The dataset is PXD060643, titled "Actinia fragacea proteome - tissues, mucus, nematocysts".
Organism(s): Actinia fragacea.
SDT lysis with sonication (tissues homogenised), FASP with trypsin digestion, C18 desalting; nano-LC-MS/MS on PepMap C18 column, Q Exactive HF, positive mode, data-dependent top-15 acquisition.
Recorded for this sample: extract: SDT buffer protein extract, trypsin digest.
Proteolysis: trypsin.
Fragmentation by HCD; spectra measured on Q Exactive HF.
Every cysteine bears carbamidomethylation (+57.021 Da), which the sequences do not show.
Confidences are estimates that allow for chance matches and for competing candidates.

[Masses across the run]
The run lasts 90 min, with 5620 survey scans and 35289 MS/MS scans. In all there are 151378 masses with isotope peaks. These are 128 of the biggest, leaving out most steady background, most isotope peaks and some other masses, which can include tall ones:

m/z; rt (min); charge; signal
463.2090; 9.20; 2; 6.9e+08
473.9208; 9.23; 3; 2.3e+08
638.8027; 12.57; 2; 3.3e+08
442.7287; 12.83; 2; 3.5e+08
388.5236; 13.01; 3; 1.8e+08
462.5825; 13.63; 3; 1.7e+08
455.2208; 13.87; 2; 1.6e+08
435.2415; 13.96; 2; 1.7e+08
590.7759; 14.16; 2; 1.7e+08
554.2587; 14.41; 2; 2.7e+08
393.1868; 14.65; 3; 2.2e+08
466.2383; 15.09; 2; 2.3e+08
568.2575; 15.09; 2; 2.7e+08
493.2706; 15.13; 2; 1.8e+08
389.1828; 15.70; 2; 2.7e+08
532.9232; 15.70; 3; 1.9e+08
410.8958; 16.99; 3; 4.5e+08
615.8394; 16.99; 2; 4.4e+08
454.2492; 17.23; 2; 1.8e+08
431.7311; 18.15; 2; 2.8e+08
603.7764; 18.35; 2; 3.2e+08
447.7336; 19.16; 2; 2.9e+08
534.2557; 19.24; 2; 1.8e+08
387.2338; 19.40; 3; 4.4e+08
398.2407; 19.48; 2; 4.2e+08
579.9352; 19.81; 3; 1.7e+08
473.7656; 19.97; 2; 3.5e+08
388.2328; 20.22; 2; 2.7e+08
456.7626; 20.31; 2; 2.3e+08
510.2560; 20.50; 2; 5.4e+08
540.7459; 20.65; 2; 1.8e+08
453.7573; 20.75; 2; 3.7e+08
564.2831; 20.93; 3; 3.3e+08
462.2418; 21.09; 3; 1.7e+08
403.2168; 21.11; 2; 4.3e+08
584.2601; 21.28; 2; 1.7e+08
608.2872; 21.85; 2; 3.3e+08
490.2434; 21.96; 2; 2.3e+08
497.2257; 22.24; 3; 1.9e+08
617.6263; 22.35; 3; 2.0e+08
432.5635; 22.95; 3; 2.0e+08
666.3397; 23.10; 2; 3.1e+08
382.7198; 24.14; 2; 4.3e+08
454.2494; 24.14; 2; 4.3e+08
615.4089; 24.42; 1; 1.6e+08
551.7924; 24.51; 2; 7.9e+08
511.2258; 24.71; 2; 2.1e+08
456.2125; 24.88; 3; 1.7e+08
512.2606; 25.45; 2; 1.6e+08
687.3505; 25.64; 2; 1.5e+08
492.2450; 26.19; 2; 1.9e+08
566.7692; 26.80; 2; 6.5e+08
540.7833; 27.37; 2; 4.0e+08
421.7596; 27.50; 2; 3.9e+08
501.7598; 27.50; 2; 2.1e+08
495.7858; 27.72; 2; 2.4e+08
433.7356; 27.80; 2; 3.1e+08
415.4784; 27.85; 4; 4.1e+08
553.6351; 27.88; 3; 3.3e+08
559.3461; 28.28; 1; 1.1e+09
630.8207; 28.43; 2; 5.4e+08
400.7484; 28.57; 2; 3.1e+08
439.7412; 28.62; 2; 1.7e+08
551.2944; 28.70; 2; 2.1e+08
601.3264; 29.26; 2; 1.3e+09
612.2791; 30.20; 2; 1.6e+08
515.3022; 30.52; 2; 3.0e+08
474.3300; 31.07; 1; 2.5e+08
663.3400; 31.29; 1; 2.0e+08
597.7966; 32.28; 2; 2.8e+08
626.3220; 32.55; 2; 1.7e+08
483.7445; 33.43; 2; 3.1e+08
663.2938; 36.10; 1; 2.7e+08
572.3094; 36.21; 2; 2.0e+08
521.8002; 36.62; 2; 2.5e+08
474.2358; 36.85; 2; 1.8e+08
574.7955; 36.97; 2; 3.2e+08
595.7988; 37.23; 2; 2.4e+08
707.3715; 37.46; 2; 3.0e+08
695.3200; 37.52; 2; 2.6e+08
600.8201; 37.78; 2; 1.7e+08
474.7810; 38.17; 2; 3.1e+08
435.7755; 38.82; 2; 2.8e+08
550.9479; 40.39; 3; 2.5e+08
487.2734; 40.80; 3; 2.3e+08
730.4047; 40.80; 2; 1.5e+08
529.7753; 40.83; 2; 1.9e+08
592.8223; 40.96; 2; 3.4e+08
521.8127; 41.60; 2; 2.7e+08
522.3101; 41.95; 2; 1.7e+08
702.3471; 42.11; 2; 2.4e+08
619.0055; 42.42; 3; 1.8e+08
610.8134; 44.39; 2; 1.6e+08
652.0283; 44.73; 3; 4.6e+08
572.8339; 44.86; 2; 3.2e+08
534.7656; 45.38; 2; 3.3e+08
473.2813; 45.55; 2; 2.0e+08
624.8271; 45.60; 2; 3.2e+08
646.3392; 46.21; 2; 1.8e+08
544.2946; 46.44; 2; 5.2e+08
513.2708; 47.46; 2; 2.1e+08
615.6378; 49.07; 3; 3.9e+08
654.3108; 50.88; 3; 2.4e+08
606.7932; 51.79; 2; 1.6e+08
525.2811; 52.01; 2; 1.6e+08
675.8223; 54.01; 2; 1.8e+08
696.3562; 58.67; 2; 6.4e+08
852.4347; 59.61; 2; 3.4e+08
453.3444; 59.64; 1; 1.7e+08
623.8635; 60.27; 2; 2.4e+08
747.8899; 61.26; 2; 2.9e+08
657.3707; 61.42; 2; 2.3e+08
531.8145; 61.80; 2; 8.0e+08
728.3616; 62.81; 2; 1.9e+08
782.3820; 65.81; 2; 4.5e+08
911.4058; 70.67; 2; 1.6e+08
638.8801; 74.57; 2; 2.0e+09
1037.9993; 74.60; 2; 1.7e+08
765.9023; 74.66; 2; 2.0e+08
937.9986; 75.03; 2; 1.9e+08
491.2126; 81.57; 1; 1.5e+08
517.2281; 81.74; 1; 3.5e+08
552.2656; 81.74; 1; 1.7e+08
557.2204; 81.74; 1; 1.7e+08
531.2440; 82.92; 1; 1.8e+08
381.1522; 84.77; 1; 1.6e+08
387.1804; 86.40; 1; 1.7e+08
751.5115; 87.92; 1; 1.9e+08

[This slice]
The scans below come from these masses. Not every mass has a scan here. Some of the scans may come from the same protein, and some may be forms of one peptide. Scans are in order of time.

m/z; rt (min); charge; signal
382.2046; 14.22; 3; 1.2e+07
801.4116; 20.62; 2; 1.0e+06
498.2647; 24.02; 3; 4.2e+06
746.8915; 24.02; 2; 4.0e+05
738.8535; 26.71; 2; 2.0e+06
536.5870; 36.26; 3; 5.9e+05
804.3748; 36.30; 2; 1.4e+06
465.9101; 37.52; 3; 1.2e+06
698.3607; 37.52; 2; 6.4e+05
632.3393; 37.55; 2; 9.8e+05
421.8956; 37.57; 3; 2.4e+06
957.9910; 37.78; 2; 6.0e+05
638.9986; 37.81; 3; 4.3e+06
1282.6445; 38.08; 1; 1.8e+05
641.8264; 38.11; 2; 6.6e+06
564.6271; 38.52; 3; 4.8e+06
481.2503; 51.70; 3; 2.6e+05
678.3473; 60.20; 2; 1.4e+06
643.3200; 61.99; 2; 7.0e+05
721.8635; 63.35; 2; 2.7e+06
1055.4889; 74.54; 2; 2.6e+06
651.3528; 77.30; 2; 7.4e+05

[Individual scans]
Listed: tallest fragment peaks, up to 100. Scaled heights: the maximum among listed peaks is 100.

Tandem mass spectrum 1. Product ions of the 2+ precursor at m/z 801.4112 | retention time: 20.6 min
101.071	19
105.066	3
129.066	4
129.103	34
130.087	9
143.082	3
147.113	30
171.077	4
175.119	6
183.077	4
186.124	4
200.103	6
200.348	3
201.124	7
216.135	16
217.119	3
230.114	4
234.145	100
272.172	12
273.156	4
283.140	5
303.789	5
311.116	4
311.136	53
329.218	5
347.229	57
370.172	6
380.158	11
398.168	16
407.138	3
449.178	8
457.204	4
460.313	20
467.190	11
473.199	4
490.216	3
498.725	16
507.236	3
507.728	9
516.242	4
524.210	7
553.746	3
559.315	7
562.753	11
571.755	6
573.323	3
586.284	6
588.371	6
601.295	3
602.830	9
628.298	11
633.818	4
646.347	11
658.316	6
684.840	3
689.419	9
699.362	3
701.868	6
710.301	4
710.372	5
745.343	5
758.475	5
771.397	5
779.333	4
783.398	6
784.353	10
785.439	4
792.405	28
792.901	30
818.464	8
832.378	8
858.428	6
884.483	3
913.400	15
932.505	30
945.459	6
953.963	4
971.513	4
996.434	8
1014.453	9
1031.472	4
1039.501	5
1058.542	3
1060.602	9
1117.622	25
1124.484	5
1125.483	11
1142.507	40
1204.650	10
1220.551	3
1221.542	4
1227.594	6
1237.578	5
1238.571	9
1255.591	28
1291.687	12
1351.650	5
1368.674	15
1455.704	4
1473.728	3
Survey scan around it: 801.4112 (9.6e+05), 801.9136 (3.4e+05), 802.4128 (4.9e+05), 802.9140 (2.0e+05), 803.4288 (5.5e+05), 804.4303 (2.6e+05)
Interpreted peaks:
234.145,y2
347.229,y3
311.136,b3
1142.507,b11
129.103,y1-H2O
792.901,precursor-NH3 2+
147.113,y1
932.505,y8
1255.591,b12
792.405,precursor-H2O 2+
1117.622,y10
460.313,y4
101.071,immonium Q
498.725,b10-H2O 2+
216.135,y2-H2O
398.168,b4
913.400,b9
1368.674,b13
1291.687,y12
562.753,b11-H2O 2+
646.347,y12 2+
1125.483,b11-NH3
467.190,b5-H2O
380.158,b4-H2O
628.298,b12 2+
1204.650,y11
784.353,b8
689.419,y6
602.830,y11 2+
1238.571,b12-NH3
1014.453,b10
507.728,b10 2+
1060.602,y9
130.087,y1-NH3
818.464,y7
996.434,b10-H2O
201.124,IS internal
524.210,b6-H2O
559.315,y10 2+
1227.594,a12
588.371,y5
370.172,a4
200.103,AQ internal
571.755,b11 2+
701.868,y13-NH3 2+
283.140,a3
1237.578,b12-H2O
329.218,y3-H2O
1351.650,b13-NH3
710.372,y13 2+
230.114,TQ internal
473.199,NETQ internal
186.124,GK internal
457.204,b9 2+
1455.704,b14
273.156,SGK internal
183.077,b2
217.119,y2-NH3
684.840,b13 2+
Match: (-17.03)-QAQSSGKNETQIISK
ID confidence: 0.99
Source protein: Major antigen-like (LOC116302482, A0A6P8ILJ0, Actinia tenebrosa)

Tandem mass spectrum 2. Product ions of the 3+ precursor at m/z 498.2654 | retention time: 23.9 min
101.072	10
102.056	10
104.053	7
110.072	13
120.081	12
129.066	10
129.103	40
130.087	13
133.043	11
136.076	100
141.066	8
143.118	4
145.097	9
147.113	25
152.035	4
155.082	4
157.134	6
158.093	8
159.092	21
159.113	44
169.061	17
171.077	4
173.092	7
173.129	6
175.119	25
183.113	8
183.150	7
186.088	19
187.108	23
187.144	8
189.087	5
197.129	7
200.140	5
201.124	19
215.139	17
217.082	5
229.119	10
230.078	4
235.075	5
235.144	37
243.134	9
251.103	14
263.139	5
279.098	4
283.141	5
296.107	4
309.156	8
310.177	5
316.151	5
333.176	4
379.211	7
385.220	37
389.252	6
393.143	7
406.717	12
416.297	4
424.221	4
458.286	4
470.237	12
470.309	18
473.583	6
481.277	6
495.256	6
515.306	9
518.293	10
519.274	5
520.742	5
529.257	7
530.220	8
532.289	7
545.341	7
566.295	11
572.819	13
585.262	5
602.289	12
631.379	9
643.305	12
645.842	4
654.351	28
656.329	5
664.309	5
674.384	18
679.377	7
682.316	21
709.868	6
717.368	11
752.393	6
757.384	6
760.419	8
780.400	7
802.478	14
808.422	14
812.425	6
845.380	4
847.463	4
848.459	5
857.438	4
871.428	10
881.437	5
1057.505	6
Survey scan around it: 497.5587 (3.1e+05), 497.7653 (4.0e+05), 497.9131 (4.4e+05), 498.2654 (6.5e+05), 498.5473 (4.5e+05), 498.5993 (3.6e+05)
Interpreted peaks:
136.076,immonium Y
654.351,y10 2+
175.119,y1
186.088,b2
674.384,y5
169.061,b2-NH3
802.478,y6
572.819,y9 2+
102.056,immonium E
101.072,immonium Q
515.306,y8 2+
158.093,a2
393.143,YDN internal
545.341,y4
709.868,y11-NH3 2+
200.140,y3-NH3 2+
458.286,y7 2+
416.297,y3
645.842,y10-NH3 2+
Match: GQYDNLKEELKR
ID confidence: 0.99
Source protein: Major antigen-like (LOC116302482, A0A6P8ILJ0, Actinia tenebrosa)

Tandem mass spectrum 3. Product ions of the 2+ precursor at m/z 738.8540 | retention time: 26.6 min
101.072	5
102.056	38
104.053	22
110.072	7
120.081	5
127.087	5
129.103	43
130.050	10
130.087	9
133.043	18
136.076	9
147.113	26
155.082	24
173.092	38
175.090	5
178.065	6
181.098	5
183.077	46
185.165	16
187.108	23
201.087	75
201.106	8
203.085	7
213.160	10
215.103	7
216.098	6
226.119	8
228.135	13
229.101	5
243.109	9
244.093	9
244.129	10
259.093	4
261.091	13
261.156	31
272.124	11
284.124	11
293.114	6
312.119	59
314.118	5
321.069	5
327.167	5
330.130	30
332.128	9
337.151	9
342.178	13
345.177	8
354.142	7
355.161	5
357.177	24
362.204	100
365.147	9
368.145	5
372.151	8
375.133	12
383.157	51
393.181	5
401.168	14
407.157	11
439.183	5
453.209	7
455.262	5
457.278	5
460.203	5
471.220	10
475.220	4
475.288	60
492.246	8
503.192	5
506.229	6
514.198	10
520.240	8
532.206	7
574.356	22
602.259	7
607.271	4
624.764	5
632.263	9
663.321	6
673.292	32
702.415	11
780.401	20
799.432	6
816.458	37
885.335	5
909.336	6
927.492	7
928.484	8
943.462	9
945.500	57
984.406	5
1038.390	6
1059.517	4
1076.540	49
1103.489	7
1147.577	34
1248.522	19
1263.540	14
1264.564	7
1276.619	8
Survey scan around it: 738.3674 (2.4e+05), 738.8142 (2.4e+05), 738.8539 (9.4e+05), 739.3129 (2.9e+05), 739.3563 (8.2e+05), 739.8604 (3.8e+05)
Interpreted peaks:
362.204,y3
201.087,b2
475.288,y4
312.119,b3-H2O
945.500,y8
383.157,b4-H2O
1076.540,y9
183.077,b2-H2O
129.103,y1-H2O
173.092,a2
102.056,a1
816.458,y7
1147.577,y10
261.156,y2
330.130,b3
147.113,y1
574.356,y5
104.053,immonium M
185.165,VI-CO internal
401.168,b4
342.178,NQV internal
228.135,QV internal
261.091,ME internal
375.133,MEN internal
272.124,AEA internal
702.415,y6
471.220,ENQV internal
514.198,b5-H2O
213.160,VI internal
244.129,y2-NH3
244.093,EN internal
130.087,y1-NH3
243.109,NQ internal
332.128,EAM internal
1276.619,y11
372.151,ENQ internal
345.177,y3-NH3
354.142,ENQ-H2O internal
927.492,y8-H2O
532.206,b5
203.085,AM internal
216.098,TN internal
799.432,y7-NH3
314.118,EAM-H2O internal
175.090,AM-CO internal
885.335,b8-H2O
984.406,b9-H2O
455.262,NQVI internal
457.278,y4-H2O
101.072,immonium Q
503.192,MENQ internal
1059.517,y9-NH3
Match: EAEAMENQVITNK
ID confidence: 0.99
Source protein: Major antigen-like (LOC116302482, A0A6P8ILJ0, Actinia tenebrosa)

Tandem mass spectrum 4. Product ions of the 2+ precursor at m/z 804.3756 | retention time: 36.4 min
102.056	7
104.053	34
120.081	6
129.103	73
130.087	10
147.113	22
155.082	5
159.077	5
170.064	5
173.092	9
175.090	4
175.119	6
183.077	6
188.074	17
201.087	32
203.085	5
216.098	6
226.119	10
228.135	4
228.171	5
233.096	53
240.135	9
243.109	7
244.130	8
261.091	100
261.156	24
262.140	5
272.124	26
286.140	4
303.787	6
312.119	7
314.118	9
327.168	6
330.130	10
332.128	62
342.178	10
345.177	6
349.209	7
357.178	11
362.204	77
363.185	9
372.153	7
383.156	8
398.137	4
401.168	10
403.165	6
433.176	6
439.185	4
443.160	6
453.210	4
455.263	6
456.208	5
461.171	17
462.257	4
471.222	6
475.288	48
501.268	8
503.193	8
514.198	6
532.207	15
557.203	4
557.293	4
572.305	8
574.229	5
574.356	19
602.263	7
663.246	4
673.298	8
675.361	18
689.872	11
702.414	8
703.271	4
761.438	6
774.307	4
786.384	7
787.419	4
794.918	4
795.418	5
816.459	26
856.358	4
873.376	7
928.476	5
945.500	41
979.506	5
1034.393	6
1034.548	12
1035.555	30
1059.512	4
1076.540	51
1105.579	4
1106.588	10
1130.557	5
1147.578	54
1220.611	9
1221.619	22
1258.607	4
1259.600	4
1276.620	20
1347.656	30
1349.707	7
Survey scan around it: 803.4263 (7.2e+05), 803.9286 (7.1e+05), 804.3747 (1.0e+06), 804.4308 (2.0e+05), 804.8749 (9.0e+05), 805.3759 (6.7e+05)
Compared with scan 3, the neutral mass is about 131.04 Da heavier. Recurring here: scan 3's y4, y5, y6, y7, y8, y9, y10 and y11. Moved by the same mass: scan 3's b2 to 332.128 (b3 here), b3 to 461.171 (b4 here), b4 to 532.207 (b5 here), b5 to 663.246 (b6 here).
Interpreted peaks:
261.091,b2
362.204,y3
129.103,y1-H2O
332.128,b3
1147.578,y10
233.096,a2
1076.540,y9
475.288,y4
945.500,y8
104.053,immonium M
201.087,EA internal
1347.656,y12
272.124,AEA internal
816.459,y7
261.156,y2
147.113,y1
1276.620,y11
574.356,y5
461.171,b4
532.207,b5
330.130,EAE internal
130.087,y1-NH3
342.178,NQV internal
401.168,EAEA internal
173.092,EA-CO internal
314.118,b3-H2O
503.193,MENQ internal
244.130,y2-NH3
702.414,y6
102.056,immonium E
372.153,ENQ internal
312.119,EAE-H2O internal
243.109,NQ internal
433.176,a4
471.222,ENQV internal
1034.393,b9
216.098,TN internal
403.165,AEAM internal
514.198,b5-H2O
443.160,b4-H2O
345.177,y3-NH3
455.263,NQVI internal
183.077,EA-H2O internal
203.085,AM internal
1130.557,y10-NH3
928.476,y8-NH3
663.246,b6
175.090,AM-CO internal
1259.600,y11-NH3
1059.512,y9-NH3
1258.607,y11-H2O
228.135,QV internal
Match: MEAEAMENQVITNK
ID confidence: 0.99
Source protein: Major antigen-like (LOC116302482, A0A6P8ILJ0, Actinia tenebrosa)

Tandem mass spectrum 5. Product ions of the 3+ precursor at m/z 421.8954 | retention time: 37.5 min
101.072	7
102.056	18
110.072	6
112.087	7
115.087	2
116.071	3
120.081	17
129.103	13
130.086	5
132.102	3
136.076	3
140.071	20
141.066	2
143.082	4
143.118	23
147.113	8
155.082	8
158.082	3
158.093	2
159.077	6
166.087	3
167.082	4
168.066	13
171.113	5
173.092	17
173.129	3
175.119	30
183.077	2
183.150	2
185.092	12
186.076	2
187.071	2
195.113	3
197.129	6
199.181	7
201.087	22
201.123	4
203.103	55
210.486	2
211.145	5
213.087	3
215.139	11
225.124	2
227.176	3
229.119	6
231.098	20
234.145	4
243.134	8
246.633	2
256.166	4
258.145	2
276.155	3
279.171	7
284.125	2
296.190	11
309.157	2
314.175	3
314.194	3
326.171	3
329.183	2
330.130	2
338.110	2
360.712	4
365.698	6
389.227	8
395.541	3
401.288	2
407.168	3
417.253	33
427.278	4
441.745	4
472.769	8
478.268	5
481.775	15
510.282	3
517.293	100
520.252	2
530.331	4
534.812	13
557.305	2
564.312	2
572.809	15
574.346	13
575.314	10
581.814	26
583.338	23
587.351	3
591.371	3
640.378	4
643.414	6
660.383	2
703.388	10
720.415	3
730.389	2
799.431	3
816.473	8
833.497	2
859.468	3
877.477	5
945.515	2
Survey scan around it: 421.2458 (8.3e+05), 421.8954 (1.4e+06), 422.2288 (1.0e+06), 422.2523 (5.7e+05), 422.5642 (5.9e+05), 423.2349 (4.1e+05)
Interpreted peaks:
517.293,y8 2+
203.103,a2
417.253,y6 2+
175.119,y1
581.814,y9 2+
201.087,EA internal
231.098,b2
102.056,immonium E
173.092,EA-CO internal
120.081,immonium F
481.775,y7 2+
572.809,y9-H2O 2+
574.346,y4-NH3
296.190,y4 2+
215.139,EL-CO internal
703.388,y5-NH3
243.134,EL internal
472.769,y7-H2O 2+
816.473,y6-NH3
112.087,immonium R-NH3
360.712,y5 2+
427.278,y3-NH3
720.415,y5
591.371,y4
213.087,b2-H2O
314.194,y2-NH3
225.124,EL-H2O internal
183.077,EA-H2O internal
945.515,y7-NH3
330.130,EAE internal
284.125,b3-H2O
833.497,y6
158.093,y1-NH3
Match: TEAELEFLRR
ID confidence: 0.99
Source protein: Major antigen-like (LOC116302482, A0A6P8ILJ0, Actinia tenebrosa)

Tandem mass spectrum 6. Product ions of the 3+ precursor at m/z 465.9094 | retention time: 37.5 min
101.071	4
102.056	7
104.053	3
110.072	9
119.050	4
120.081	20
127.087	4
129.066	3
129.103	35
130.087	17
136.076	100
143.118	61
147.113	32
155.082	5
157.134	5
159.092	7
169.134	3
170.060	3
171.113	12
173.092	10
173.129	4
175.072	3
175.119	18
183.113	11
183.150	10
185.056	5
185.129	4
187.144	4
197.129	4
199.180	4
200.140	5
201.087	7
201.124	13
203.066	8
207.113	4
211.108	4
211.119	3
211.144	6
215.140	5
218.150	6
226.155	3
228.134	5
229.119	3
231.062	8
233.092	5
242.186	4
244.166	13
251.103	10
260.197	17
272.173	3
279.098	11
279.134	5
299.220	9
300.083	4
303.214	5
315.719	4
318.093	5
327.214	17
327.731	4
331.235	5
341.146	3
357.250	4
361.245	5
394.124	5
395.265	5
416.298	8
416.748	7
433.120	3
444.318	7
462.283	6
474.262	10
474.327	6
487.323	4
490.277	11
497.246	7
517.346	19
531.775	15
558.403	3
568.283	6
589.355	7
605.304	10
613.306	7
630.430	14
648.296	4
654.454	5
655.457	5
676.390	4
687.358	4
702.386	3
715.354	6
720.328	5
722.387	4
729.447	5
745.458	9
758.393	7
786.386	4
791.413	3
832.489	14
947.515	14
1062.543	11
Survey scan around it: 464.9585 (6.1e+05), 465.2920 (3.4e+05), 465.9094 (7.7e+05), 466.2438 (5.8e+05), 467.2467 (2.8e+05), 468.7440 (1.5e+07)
Interpreted peaks:
136.076,immonium Y
143.118,a2
517.346,y4
175.119,y1
531.775,y9 2+
630.430,y5
947.515,y8
832.489,y7
171.113,b2
1062.543,y9
474.262,y8 2+
745.458,y6
416.298,y3
416.748,y7 2+
613.306,y10 2+
303.214,y2
394.124,YDD internal
200.140,y3-NH3 2+
318.093,DDS internal
300.083,DDS-H2O internal
315.719,y5 2+
433.120,DDSD internal
Match: GLYDDSDLTLKR
ID confidence: 0.99
Source protein: Major antigen-like (LOC116302482, A0A6P8ILJ0, Actinia tenebrosa)

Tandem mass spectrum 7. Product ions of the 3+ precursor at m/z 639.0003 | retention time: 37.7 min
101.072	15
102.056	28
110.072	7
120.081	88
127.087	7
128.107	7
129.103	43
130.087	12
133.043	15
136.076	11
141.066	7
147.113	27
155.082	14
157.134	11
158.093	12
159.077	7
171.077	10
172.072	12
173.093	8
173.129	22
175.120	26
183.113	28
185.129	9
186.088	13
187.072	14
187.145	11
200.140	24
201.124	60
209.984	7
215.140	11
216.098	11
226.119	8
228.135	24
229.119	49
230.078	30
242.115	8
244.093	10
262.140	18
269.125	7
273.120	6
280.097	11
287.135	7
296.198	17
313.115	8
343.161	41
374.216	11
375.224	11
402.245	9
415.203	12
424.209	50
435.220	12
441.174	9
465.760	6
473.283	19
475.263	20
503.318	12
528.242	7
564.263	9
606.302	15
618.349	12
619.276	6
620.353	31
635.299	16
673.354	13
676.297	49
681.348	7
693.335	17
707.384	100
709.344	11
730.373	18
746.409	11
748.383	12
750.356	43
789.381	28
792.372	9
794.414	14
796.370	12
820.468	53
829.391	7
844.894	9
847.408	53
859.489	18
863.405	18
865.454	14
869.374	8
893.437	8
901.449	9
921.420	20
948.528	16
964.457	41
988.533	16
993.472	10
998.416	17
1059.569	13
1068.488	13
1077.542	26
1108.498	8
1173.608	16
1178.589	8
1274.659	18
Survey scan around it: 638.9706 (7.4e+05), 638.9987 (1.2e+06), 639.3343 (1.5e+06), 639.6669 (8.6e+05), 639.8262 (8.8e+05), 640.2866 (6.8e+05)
Interpreted peaks:
201.124,a2
229.119,b2
129.103,y1-H2O
343.161,b3
102.056,immonium E
147.113,y1
859.489,y7
262.140,y2
730.373,y13 2+
1274.659,y11
1173.608,y10
988.533,y8
101.072,immonium Q
673.354,y12 2+
1059.569,y9
618.349,y5
130.087,y1-NH3
503.318,y4
375.224,y3
746.409,y6
901.449,y16 2+
269.125,NAT-H2O internal
287.135,NAT internal
Match: IDNLNATNAELQDKLDK
ID confidence: 0.99
Source protein: Major antigen-like (LOC116302482, A0A6P8ILJ0, Actinia tenebrosa)

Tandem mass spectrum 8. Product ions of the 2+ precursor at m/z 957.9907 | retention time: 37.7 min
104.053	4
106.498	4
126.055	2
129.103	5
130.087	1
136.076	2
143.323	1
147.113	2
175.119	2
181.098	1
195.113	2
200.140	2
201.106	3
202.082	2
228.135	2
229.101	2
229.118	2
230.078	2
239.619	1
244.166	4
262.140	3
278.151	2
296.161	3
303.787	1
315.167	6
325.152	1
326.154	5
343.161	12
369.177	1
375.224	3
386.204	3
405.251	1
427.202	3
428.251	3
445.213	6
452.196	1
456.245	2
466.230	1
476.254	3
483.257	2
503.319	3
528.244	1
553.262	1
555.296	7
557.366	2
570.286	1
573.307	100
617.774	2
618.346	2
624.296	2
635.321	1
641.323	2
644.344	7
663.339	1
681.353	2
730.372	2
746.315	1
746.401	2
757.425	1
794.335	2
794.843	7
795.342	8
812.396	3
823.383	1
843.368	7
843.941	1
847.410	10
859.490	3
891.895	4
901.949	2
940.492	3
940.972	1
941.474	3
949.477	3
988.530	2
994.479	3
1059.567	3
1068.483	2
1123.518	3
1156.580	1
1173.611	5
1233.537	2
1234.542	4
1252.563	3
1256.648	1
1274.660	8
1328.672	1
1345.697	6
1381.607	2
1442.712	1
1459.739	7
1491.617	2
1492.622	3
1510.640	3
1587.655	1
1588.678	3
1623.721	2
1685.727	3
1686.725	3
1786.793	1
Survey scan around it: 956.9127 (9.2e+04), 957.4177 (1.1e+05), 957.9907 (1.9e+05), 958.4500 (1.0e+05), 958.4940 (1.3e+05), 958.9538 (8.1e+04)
Same neutral mass as scan 7, in a different charge state and at about the same time. The peaks in common include that scan's y5, y6, y7, y8, y9, y10, y11 and y13 2+.
Interpreted peaks:
343.161,b3
1274.660,y11
1459.739,y13
315.167,a3
1345.697,y12
129.103,y1-H2O
1173.611,y10
859.490,y7
375.224,y3
1059.567,y9
503.319,y4
428.251,a4
949.477,precursor-NH3 2+
262.140,y2
229.118,b2
988.530,y8
746.401,y6
456.245,b4
618.346,y5
147.113,y1
641.323,b6
730.372,y13 2+
624.296,b6-NH3
1442.712,y13-NH3
553.262,b5-NH3
570.286,b5
843.941,y15 2+
325.152,b3-H2O
1156.580,y10-NH3
130.087,y1-NH3
1328.672,y12-NH3
1256.648,y11-H2O
Match: IDNLNATNAELQDKLDK
ID confidence: 0.99
Source protein: Major antigen-like (LOC116302482, A0A6P8ILJ0, Actinia tenebrosa)

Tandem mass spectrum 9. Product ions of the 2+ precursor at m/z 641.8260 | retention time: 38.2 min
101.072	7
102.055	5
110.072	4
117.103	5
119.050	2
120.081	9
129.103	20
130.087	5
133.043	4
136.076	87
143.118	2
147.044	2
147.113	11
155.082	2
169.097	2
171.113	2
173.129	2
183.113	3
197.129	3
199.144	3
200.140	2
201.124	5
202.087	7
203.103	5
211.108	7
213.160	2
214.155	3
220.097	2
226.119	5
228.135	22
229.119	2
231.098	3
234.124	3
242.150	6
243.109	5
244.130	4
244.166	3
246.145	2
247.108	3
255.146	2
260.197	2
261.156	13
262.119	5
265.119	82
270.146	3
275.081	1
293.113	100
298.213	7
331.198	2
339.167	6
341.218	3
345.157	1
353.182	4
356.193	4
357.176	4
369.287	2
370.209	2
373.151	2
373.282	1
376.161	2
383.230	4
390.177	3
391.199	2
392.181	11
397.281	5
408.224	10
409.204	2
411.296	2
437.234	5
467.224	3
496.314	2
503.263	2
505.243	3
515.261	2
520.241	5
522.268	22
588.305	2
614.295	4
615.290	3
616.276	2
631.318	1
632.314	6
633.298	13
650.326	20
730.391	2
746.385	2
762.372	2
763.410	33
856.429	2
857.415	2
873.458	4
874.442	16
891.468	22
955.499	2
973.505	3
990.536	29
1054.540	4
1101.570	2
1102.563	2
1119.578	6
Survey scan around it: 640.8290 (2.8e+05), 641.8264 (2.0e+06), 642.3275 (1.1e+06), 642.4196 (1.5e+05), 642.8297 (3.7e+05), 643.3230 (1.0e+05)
Interpreted peaks:
293.113,b2
136.076,immonium Y
265.119,a2
763.410,y6
990.536,y8
228.135,VQ internal
522.268,y4
891.468,y7
129.103,y1-H2O
650.326,y5
874.442,y7-NH3
633.298,y5-NH3
261.156,y2
147.113,y1
392.181,b3
408.224,y3
120.081,immonium F
101.072,immonium Q
211.108,EV-H2O internal
242.150,QI internal
1119.578,y9
339.167,EVQ-H2O internal
130.087,y1-NH3
102.055,immonium E
262.119,NF internal
243.109,QN internal
520.241,b4
201.124,EV-CO internal
356.193,IQN internal
244.130,y2-NH3
357.176,EVQ internal
973.505,y8-NH3
341.218,VQI internal
390.177,QNF internal
505.243,y4-NH3
214.155,QI-CO internal
234.124,NF-CO internal
1102.563,y9-NH3
857.415,b7-H2O
746.385,y6-NH3
391.199,y3-NH3
370.209,QIQ internal
1101.570,y9-H2O
229.119,EV internal
200.140,VQ-CO internal
376.161,NFN internal
503.263,IQNF internal
Match: YEVQIQNFNK
ID confidence: 0.99
Source protein: Major antigen-like (LOC116302482, A0A6P8ILJ0, Actinia tenebrosa)

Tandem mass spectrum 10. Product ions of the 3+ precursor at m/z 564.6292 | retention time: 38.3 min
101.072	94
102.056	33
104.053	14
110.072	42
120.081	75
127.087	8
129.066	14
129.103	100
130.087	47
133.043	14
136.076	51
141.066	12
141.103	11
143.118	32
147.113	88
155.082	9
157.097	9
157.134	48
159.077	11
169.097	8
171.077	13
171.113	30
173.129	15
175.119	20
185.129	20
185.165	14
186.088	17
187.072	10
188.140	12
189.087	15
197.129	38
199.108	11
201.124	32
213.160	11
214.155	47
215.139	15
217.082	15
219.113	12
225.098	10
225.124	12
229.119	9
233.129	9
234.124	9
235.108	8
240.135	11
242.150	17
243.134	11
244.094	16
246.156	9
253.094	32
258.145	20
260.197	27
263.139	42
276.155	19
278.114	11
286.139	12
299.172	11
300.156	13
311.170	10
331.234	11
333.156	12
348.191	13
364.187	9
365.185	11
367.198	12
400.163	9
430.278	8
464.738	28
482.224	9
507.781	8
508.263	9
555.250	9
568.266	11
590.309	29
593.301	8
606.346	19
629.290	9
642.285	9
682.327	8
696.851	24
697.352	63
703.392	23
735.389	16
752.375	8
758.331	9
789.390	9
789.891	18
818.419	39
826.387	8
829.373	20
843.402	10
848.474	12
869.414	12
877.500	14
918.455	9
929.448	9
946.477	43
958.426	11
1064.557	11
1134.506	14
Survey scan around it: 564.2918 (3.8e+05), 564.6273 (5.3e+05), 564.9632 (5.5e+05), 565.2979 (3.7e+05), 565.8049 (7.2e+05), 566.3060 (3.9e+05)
Interpreted peaks:
129.103,y1-H2O
101.072,a1
147.113,y1
697.352,y12 2+
130.087,y1-NH3
214.155,a2
102.056,immonium E
258.145,y2-H2O
276.155,y2
606.346,y5
242.150,b2
735.389,y6
225.124,b2-NH3
286.139,IGD internal
848.474,y7
1064.557,y9
299.172,b3
826.387,b8-H2O
Match: QIGDLTSELETTKEK
ID confidence: 0.99
Source protein: Major antigen-like (LOC116302482, A0A6P8ILJ0, Actinia tenebrosa)

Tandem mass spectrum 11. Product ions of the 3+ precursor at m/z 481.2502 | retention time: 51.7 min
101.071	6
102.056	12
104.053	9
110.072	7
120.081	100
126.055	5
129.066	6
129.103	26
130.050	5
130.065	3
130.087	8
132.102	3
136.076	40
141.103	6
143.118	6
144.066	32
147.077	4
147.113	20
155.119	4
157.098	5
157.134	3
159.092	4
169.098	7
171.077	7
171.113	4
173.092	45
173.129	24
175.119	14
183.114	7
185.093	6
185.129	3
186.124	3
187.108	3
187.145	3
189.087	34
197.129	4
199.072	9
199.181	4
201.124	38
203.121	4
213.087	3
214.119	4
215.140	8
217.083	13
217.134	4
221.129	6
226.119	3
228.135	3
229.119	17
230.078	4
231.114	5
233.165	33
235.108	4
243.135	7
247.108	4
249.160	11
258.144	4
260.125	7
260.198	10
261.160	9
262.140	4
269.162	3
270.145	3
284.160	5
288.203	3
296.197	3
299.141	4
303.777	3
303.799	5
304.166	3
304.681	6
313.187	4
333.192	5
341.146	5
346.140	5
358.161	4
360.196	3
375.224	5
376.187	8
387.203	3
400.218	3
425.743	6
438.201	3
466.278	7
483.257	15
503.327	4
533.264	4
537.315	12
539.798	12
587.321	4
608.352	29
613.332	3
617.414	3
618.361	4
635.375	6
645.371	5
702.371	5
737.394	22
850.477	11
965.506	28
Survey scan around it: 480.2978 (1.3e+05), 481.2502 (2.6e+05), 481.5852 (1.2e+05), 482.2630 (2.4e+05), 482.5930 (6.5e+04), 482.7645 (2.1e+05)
Interpreted peaks:
120.081,immonium F
136.076,immonium Y
189.087,a2
608.352,y5
965.506,y8
737.394,y6
483.257,y8 2+
175.119,y1
217.083,b2
102.056,immonium E
539.798,y9 2+
537.315,y4
850.477,y7
199.072,b2-H2O
376.187,FID internal
466.278,y3
425.743,y7 2+
304.681,y5 2+
346.140,b3-H2O
358.161,DLE internal
269.162,y4 2+
360.196,y6-H2O 2+
613.332,y10 2+
Match: DTFIDLEAAYKR
ID confidence: 0.99
Source protein: Major antigen-like (LOC116302482, A0A6P8ILJ0, Actinia tenebrosa)

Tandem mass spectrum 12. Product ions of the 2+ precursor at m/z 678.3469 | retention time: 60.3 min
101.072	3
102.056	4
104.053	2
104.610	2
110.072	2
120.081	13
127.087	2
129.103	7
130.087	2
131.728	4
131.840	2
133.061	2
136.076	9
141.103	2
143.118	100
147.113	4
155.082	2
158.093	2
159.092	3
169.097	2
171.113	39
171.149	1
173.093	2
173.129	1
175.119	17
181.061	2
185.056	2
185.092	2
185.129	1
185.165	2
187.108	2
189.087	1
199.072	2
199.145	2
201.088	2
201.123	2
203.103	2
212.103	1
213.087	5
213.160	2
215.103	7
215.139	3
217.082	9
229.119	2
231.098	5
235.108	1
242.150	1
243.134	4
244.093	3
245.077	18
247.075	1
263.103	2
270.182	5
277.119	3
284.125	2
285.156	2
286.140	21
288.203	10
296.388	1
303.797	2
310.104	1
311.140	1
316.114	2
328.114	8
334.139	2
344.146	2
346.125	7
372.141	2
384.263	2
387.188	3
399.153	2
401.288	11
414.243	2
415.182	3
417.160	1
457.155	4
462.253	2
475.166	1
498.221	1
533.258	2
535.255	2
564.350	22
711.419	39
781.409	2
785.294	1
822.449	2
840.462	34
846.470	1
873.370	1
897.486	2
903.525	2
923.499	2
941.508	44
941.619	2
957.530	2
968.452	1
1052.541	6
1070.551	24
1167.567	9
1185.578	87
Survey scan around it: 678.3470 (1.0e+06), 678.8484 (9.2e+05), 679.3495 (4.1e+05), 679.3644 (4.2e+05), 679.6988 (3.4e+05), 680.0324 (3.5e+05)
Interpreted peaks:
143.118,a2
1185.578,y9
941.508,y7
171.113,b2
711.419,y5
840.462,y6
1070.551,y8
564.350,y4
286.140,b3
245.077,DE internal
175.119,y1
120.081,immonium F
401.288,y3
288.203,y2
1167.567,y9-H2O
136.076,immonium Y
217.082,DE-CO internal
328.114,DET-H2O internal
346.125,DET internal
215.103,VD internal
1052.541,y8-H2O
231.098,ET internal
213.087,ET-H2O internal
102.056,immonium E
387.188,a4
415.182,b4
277.119,EF internal
923.499,y7-H2O
203.103,ET-CO internal
344.146,VDE internal
158.093,y1-NH3
384.263,y3-NH3
822.449,y6-H2O
187.108,VD-CO internal
462.253,y7-H2O 2+
475.166,DETE internal
311.140,FY internal
498.221,b5-H2O
Match: AVDETEFYLLR
ID confidence: 0.99
Source protein: Major antigen-like (LOC116302482, A0A6P8ILJ0, Actinia tenebrosa)

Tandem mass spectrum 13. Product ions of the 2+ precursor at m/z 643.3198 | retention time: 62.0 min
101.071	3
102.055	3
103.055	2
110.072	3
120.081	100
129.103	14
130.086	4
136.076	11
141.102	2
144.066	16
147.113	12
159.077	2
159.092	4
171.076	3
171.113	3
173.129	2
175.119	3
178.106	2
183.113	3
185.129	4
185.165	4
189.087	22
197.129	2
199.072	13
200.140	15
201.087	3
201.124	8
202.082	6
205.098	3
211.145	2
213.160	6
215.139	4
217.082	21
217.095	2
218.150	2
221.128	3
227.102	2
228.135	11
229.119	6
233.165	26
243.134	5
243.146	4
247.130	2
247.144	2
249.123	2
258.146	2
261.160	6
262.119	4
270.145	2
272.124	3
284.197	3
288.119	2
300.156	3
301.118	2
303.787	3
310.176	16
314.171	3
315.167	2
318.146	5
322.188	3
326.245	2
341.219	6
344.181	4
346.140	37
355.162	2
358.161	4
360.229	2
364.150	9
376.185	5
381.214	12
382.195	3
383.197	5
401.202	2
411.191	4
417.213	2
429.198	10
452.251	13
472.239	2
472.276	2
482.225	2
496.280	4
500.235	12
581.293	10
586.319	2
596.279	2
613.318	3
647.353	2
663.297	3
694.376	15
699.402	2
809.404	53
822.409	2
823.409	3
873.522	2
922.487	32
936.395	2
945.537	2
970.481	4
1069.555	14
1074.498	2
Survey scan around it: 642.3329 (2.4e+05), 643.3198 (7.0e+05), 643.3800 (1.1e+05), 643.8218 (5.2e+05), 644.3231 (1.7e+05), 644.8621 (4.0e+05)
Against scan 11, the neutral mass is about 156.10 Da lighter. Shared peaks include that scan's b2. Moved by the same mass: that scan's y3 to 310.176 (y2 here), y4 to 381.214 (y3 here), y5 to 452.251 (y4 here), y6 to 581.293 (y5 here), y7 to 694.376 (y6 here).
Interpreted peaks:
120.081,immonium F
809.404,y7
346.140,b3-H2O
922.487,y8
233.165,FI-CO internal
189.087,a2
217.082,b2
310.176,y2
694.376,y6
129.103,y1-H2O
1069.555,y9
452.251,y4
199.072,b2-H2O
381.214,y3
147.113,y1
136.076,immonium Y
429.198,DLEA internal
581.293,y5
364.150,b3
201.124,ID-CO internal
229.119,ID internal
261.160,FI internal
243.134,LE internal
376.185,FID internal
358.161,DLE internal
130.086,y1-NH3
215.139,LE-CO internal
221.128,TF-CO internal
314.171,LEA internal
102.055,immonium E
272.124,EAA internal
201.087,EA internal
249.123,TF internal
Match: DTFIDLEAAYK
ID confidence: 0.99
Source protein: Major antigen-like (LOC116302482, A0A6P8ILJ0, Actinia tenebrosa)

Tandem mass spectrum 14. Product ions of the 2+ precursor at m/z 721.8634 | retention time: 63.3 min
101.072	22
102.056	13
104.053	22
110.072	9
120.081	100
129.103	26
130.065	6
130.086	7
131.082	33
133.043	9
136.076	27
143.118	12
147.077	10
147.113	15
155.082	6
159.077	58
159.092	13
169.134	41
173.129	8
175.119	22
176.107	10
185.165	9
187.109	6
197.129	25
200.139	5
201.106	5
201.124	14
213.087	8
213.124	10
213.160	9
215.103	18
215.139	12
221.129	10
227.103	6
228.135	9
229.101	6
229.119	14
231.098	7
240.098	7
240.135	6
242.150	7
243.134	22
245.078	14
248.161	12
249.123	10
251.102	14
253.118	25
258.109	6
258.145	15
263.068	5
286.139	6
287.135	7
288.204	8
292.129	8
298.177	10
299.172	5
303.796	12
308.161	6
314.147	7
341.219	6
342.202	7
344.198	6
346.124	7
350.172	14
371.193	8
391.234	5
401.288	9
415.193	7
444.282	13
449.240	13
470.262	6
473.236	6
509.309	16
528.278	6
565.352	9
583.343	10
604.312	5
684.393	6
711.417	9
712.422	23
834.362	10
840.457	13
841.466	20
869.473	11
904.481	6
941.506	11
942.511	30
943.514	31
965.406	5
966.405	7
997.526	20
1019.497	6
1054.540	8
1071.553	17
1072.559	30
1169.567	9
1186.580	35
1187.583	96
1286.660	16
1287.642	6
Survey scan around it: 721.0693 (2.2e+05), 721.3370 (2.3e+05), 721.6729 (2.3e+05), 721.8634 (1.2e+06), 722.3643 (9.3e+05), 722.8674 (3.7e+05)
Relative to scan 12, this peptide measures about 87.03 Da heavier. Recurring here: that scan's y1, y2, y3, y5, y6 and y7. Shifted by that mass: that scan's b2 to 258.145 (b3 here).
Interpreted peaks:
120.081,immonium F
159.077,b2
131.082,a2
136.076,immonium Y
175.119,y1
258.145,b3
102.056,immonium E
840.457,y6
941.506,y7
401.288,y3
711.417,y5
288.204,y2
346.124,DET internal
286.139,AVD internal
240.135,b3-H2O
Match: SAVDETEFYLLR
ID confidence: 0.90
Source protein: Major antigen-like (LOC116302482, A0A6P8ILJ0, Actinia tenebrosa)

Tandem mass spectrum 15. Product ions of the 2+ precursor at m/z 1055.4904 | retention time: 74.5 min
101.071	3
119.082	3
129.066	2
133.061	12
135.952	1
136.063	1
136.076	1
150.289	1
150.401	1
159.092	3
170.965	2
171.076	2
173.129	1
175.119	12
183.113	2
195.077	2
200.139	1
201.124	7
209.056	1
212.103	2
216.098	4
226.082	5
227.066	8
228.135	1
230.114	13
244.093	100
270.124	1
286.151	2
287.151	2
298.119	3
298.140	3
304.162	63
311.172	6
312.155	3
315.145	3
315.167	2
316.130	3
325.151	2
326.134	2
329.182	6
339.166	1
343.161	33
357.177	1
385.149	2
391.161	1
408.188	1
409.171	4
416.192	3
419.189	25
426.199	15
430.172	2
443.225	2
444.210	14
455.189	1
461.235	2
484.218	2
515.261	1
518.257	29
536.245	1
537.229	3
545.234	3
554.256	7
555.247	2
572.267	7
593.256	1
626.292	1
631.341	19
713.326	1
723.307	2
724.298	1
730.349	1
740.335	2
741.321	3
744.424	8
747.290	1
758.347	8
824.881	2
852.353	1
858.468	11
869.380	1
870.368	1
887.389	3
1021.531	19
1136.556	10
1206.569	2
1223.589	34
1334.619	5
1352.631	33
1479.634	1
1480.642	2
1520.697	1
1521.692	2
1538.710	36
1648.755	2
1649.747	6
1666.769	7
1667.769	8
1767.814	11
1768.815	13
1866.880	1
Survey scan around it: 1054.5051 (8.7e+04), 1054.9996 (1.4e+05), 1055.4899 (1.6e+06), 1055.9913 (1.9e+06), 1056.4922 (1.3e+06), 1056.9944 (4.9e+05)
Interpreted peaks: nothing assigned
Match: none found

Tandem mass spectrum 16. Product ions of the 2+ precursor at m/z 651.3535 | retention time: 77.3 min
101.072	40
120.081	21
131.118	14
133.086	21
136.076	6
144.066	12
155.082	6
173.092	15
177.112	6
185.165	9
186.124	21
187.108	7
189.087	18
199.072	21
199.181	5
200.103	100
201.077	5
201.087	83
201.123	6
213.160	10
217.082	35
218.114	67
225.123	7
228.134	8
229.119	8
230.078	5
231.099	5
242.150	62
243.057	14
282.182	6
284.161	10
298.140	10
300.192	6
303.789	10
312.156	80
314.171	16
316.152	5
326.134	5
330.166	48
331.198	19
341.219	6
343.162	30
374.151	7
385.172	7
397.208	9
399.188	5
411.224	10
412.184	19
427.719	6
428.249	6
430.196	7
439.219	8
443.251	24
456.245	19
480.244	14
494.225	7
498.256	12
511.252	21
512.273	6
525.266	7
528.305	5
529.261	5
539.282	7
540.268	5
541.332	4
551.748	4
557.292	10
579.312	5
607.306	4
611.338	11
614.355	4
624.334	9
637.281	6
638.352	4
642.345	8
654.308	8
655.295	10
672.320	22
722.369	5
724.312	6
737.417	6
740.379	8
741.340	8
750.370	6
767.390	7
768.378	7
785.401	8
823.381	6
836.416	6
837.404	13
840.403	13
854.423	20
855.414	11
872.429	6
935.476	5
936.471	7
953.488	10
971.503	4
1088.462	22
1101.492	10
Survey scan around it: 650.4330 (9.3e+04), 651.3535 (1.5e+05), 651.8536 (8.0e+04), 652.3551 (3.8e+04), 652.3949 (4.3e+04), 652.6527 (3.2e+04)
Interpreted peaks:
200.103,y2-H2O
201.087,y2-NH3
312.156,b3-H2O
218.114,y2
330.166,b3
101.072,immonium Q
217.082,b2
343.162,LND internal
443.251,b4
672.320,b6
199.072,b2-H2O
854.423,b8-H2O
456.245,LLND internal
331.198,y3
189.087,a2
314.171,y3-NH3
855.414,b8-NH3
298.140,DLS-H2O internal
655.295,b6-NH3
557.292,b5
953.488,b9-H2O
785.401,b7
654.308,b6-H2O
642.345,precursor-H2O 2+
768.378,b7-NH3
767.390,b7-H2O
430.196,NDLS internal
539.282,b5-H2O
428.249,SVLQ internal
872.429,b8
300.192,LSV internal
282.182,LSV-H2O internal
341.219,LLN internal
540.268,b5-NH3
316.152,DLS internal
971.503,b9
Match: DTLLNDLSVLQA
ID confidence: 0.99
Source protein: Major antigen-like (LOC116302482, A0A6P8ILJ0, Actinia tenebrosa)

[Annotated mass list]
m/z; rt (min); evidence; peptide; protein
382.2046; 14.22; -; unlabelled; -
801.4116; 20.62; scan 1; (-17.03)-QAQSSGKNETQIISK; Major antigen-like (A0A6P8ILJ0)
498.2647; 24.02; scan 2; GQYDNLKEELKR; Major antigen-like (A0A6P8ILJ0)
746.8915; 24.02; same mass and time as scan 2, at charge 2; GQYDNLKEELKR; Major antigen-like (A0A6P8ILJ0)
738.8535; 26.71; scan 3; EAEAMENQVITNK; Major antigen-like (A0A6P8ILJ0)
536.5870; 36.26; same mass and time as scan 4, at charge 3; MEAEAMENQVITNK; Major antigen-like (A0A6P8ILJ0)
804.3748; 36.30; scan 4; MEAEAMENQVITNK; Major antigen-like (A0A6P8ILJ0)
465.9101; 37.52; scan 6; GLYDDSDLTLKR; Major antigen-like (A0A6P8ILJ0)
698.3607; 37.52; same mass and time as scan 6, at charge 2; GLYDDSDLTLKR; Major antigen-like (A0A6P8ILJ0)
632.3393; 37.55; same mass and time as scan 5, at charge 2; TEAELEFLRR; Major antigen-like (A0A6P8ILJ0)
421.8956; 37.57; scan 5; TEAELEFLRR; Major antigen-like (A0A6P8ILJ0)
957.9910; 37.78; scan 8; IDNLNATNAELQDKLDK; Major antigen-like (A0A6P8ILJ0)
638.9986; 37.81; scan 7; IDNLNATNAELQDKLDK; Major antigen-like (A0A6P8ILJ0)
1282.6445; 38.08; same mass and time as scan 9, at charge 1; YEVQIQNFNK; Major antigen-like (A0A6P8ILJ0)
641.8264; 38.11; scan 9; YEVQIQNFNK; Major antigen-like (A0A6P8ILJ0)
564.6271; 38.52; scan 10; QIGDLTSELETTKEK; Major antigen-like (A0A6P8ILJ0)
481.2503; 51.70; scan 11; DTFIDLEAAYKR; Major antigen-like (A0A6P8ILJ0)
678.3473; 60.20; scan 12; AVDETEFYLLR; Major antigen-like (A0A6P8ILJ0)
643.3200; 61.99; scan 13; DTFIDLEAAYK; Major antigen-like (A0A6P8ILJ0)
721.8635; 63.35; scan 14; SAVDETEFYLLR; Major antigen-like (A0A6P8ILJ0)
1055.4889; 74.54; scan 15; unlabelled; -
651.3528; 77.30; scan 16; DTLLNDLSVLQA; Major antigen-like (A0A6P8ILJ0)

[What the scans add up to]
- Scans 1, 2, 3, 4, 5, 6, 7, 8, 9, 10, 11, 12, 13, 14 and 16: 14 peptides of Major antigen-like (LOC116302482, A0A6P8ILJ0, Actinia tenebrosa). These scans cover residues 47-58, 64-75, 187-198, 216-227, 242-266, 273-284, 292-305, 317-333, 341-350 and 421-435 of its 3603 residues.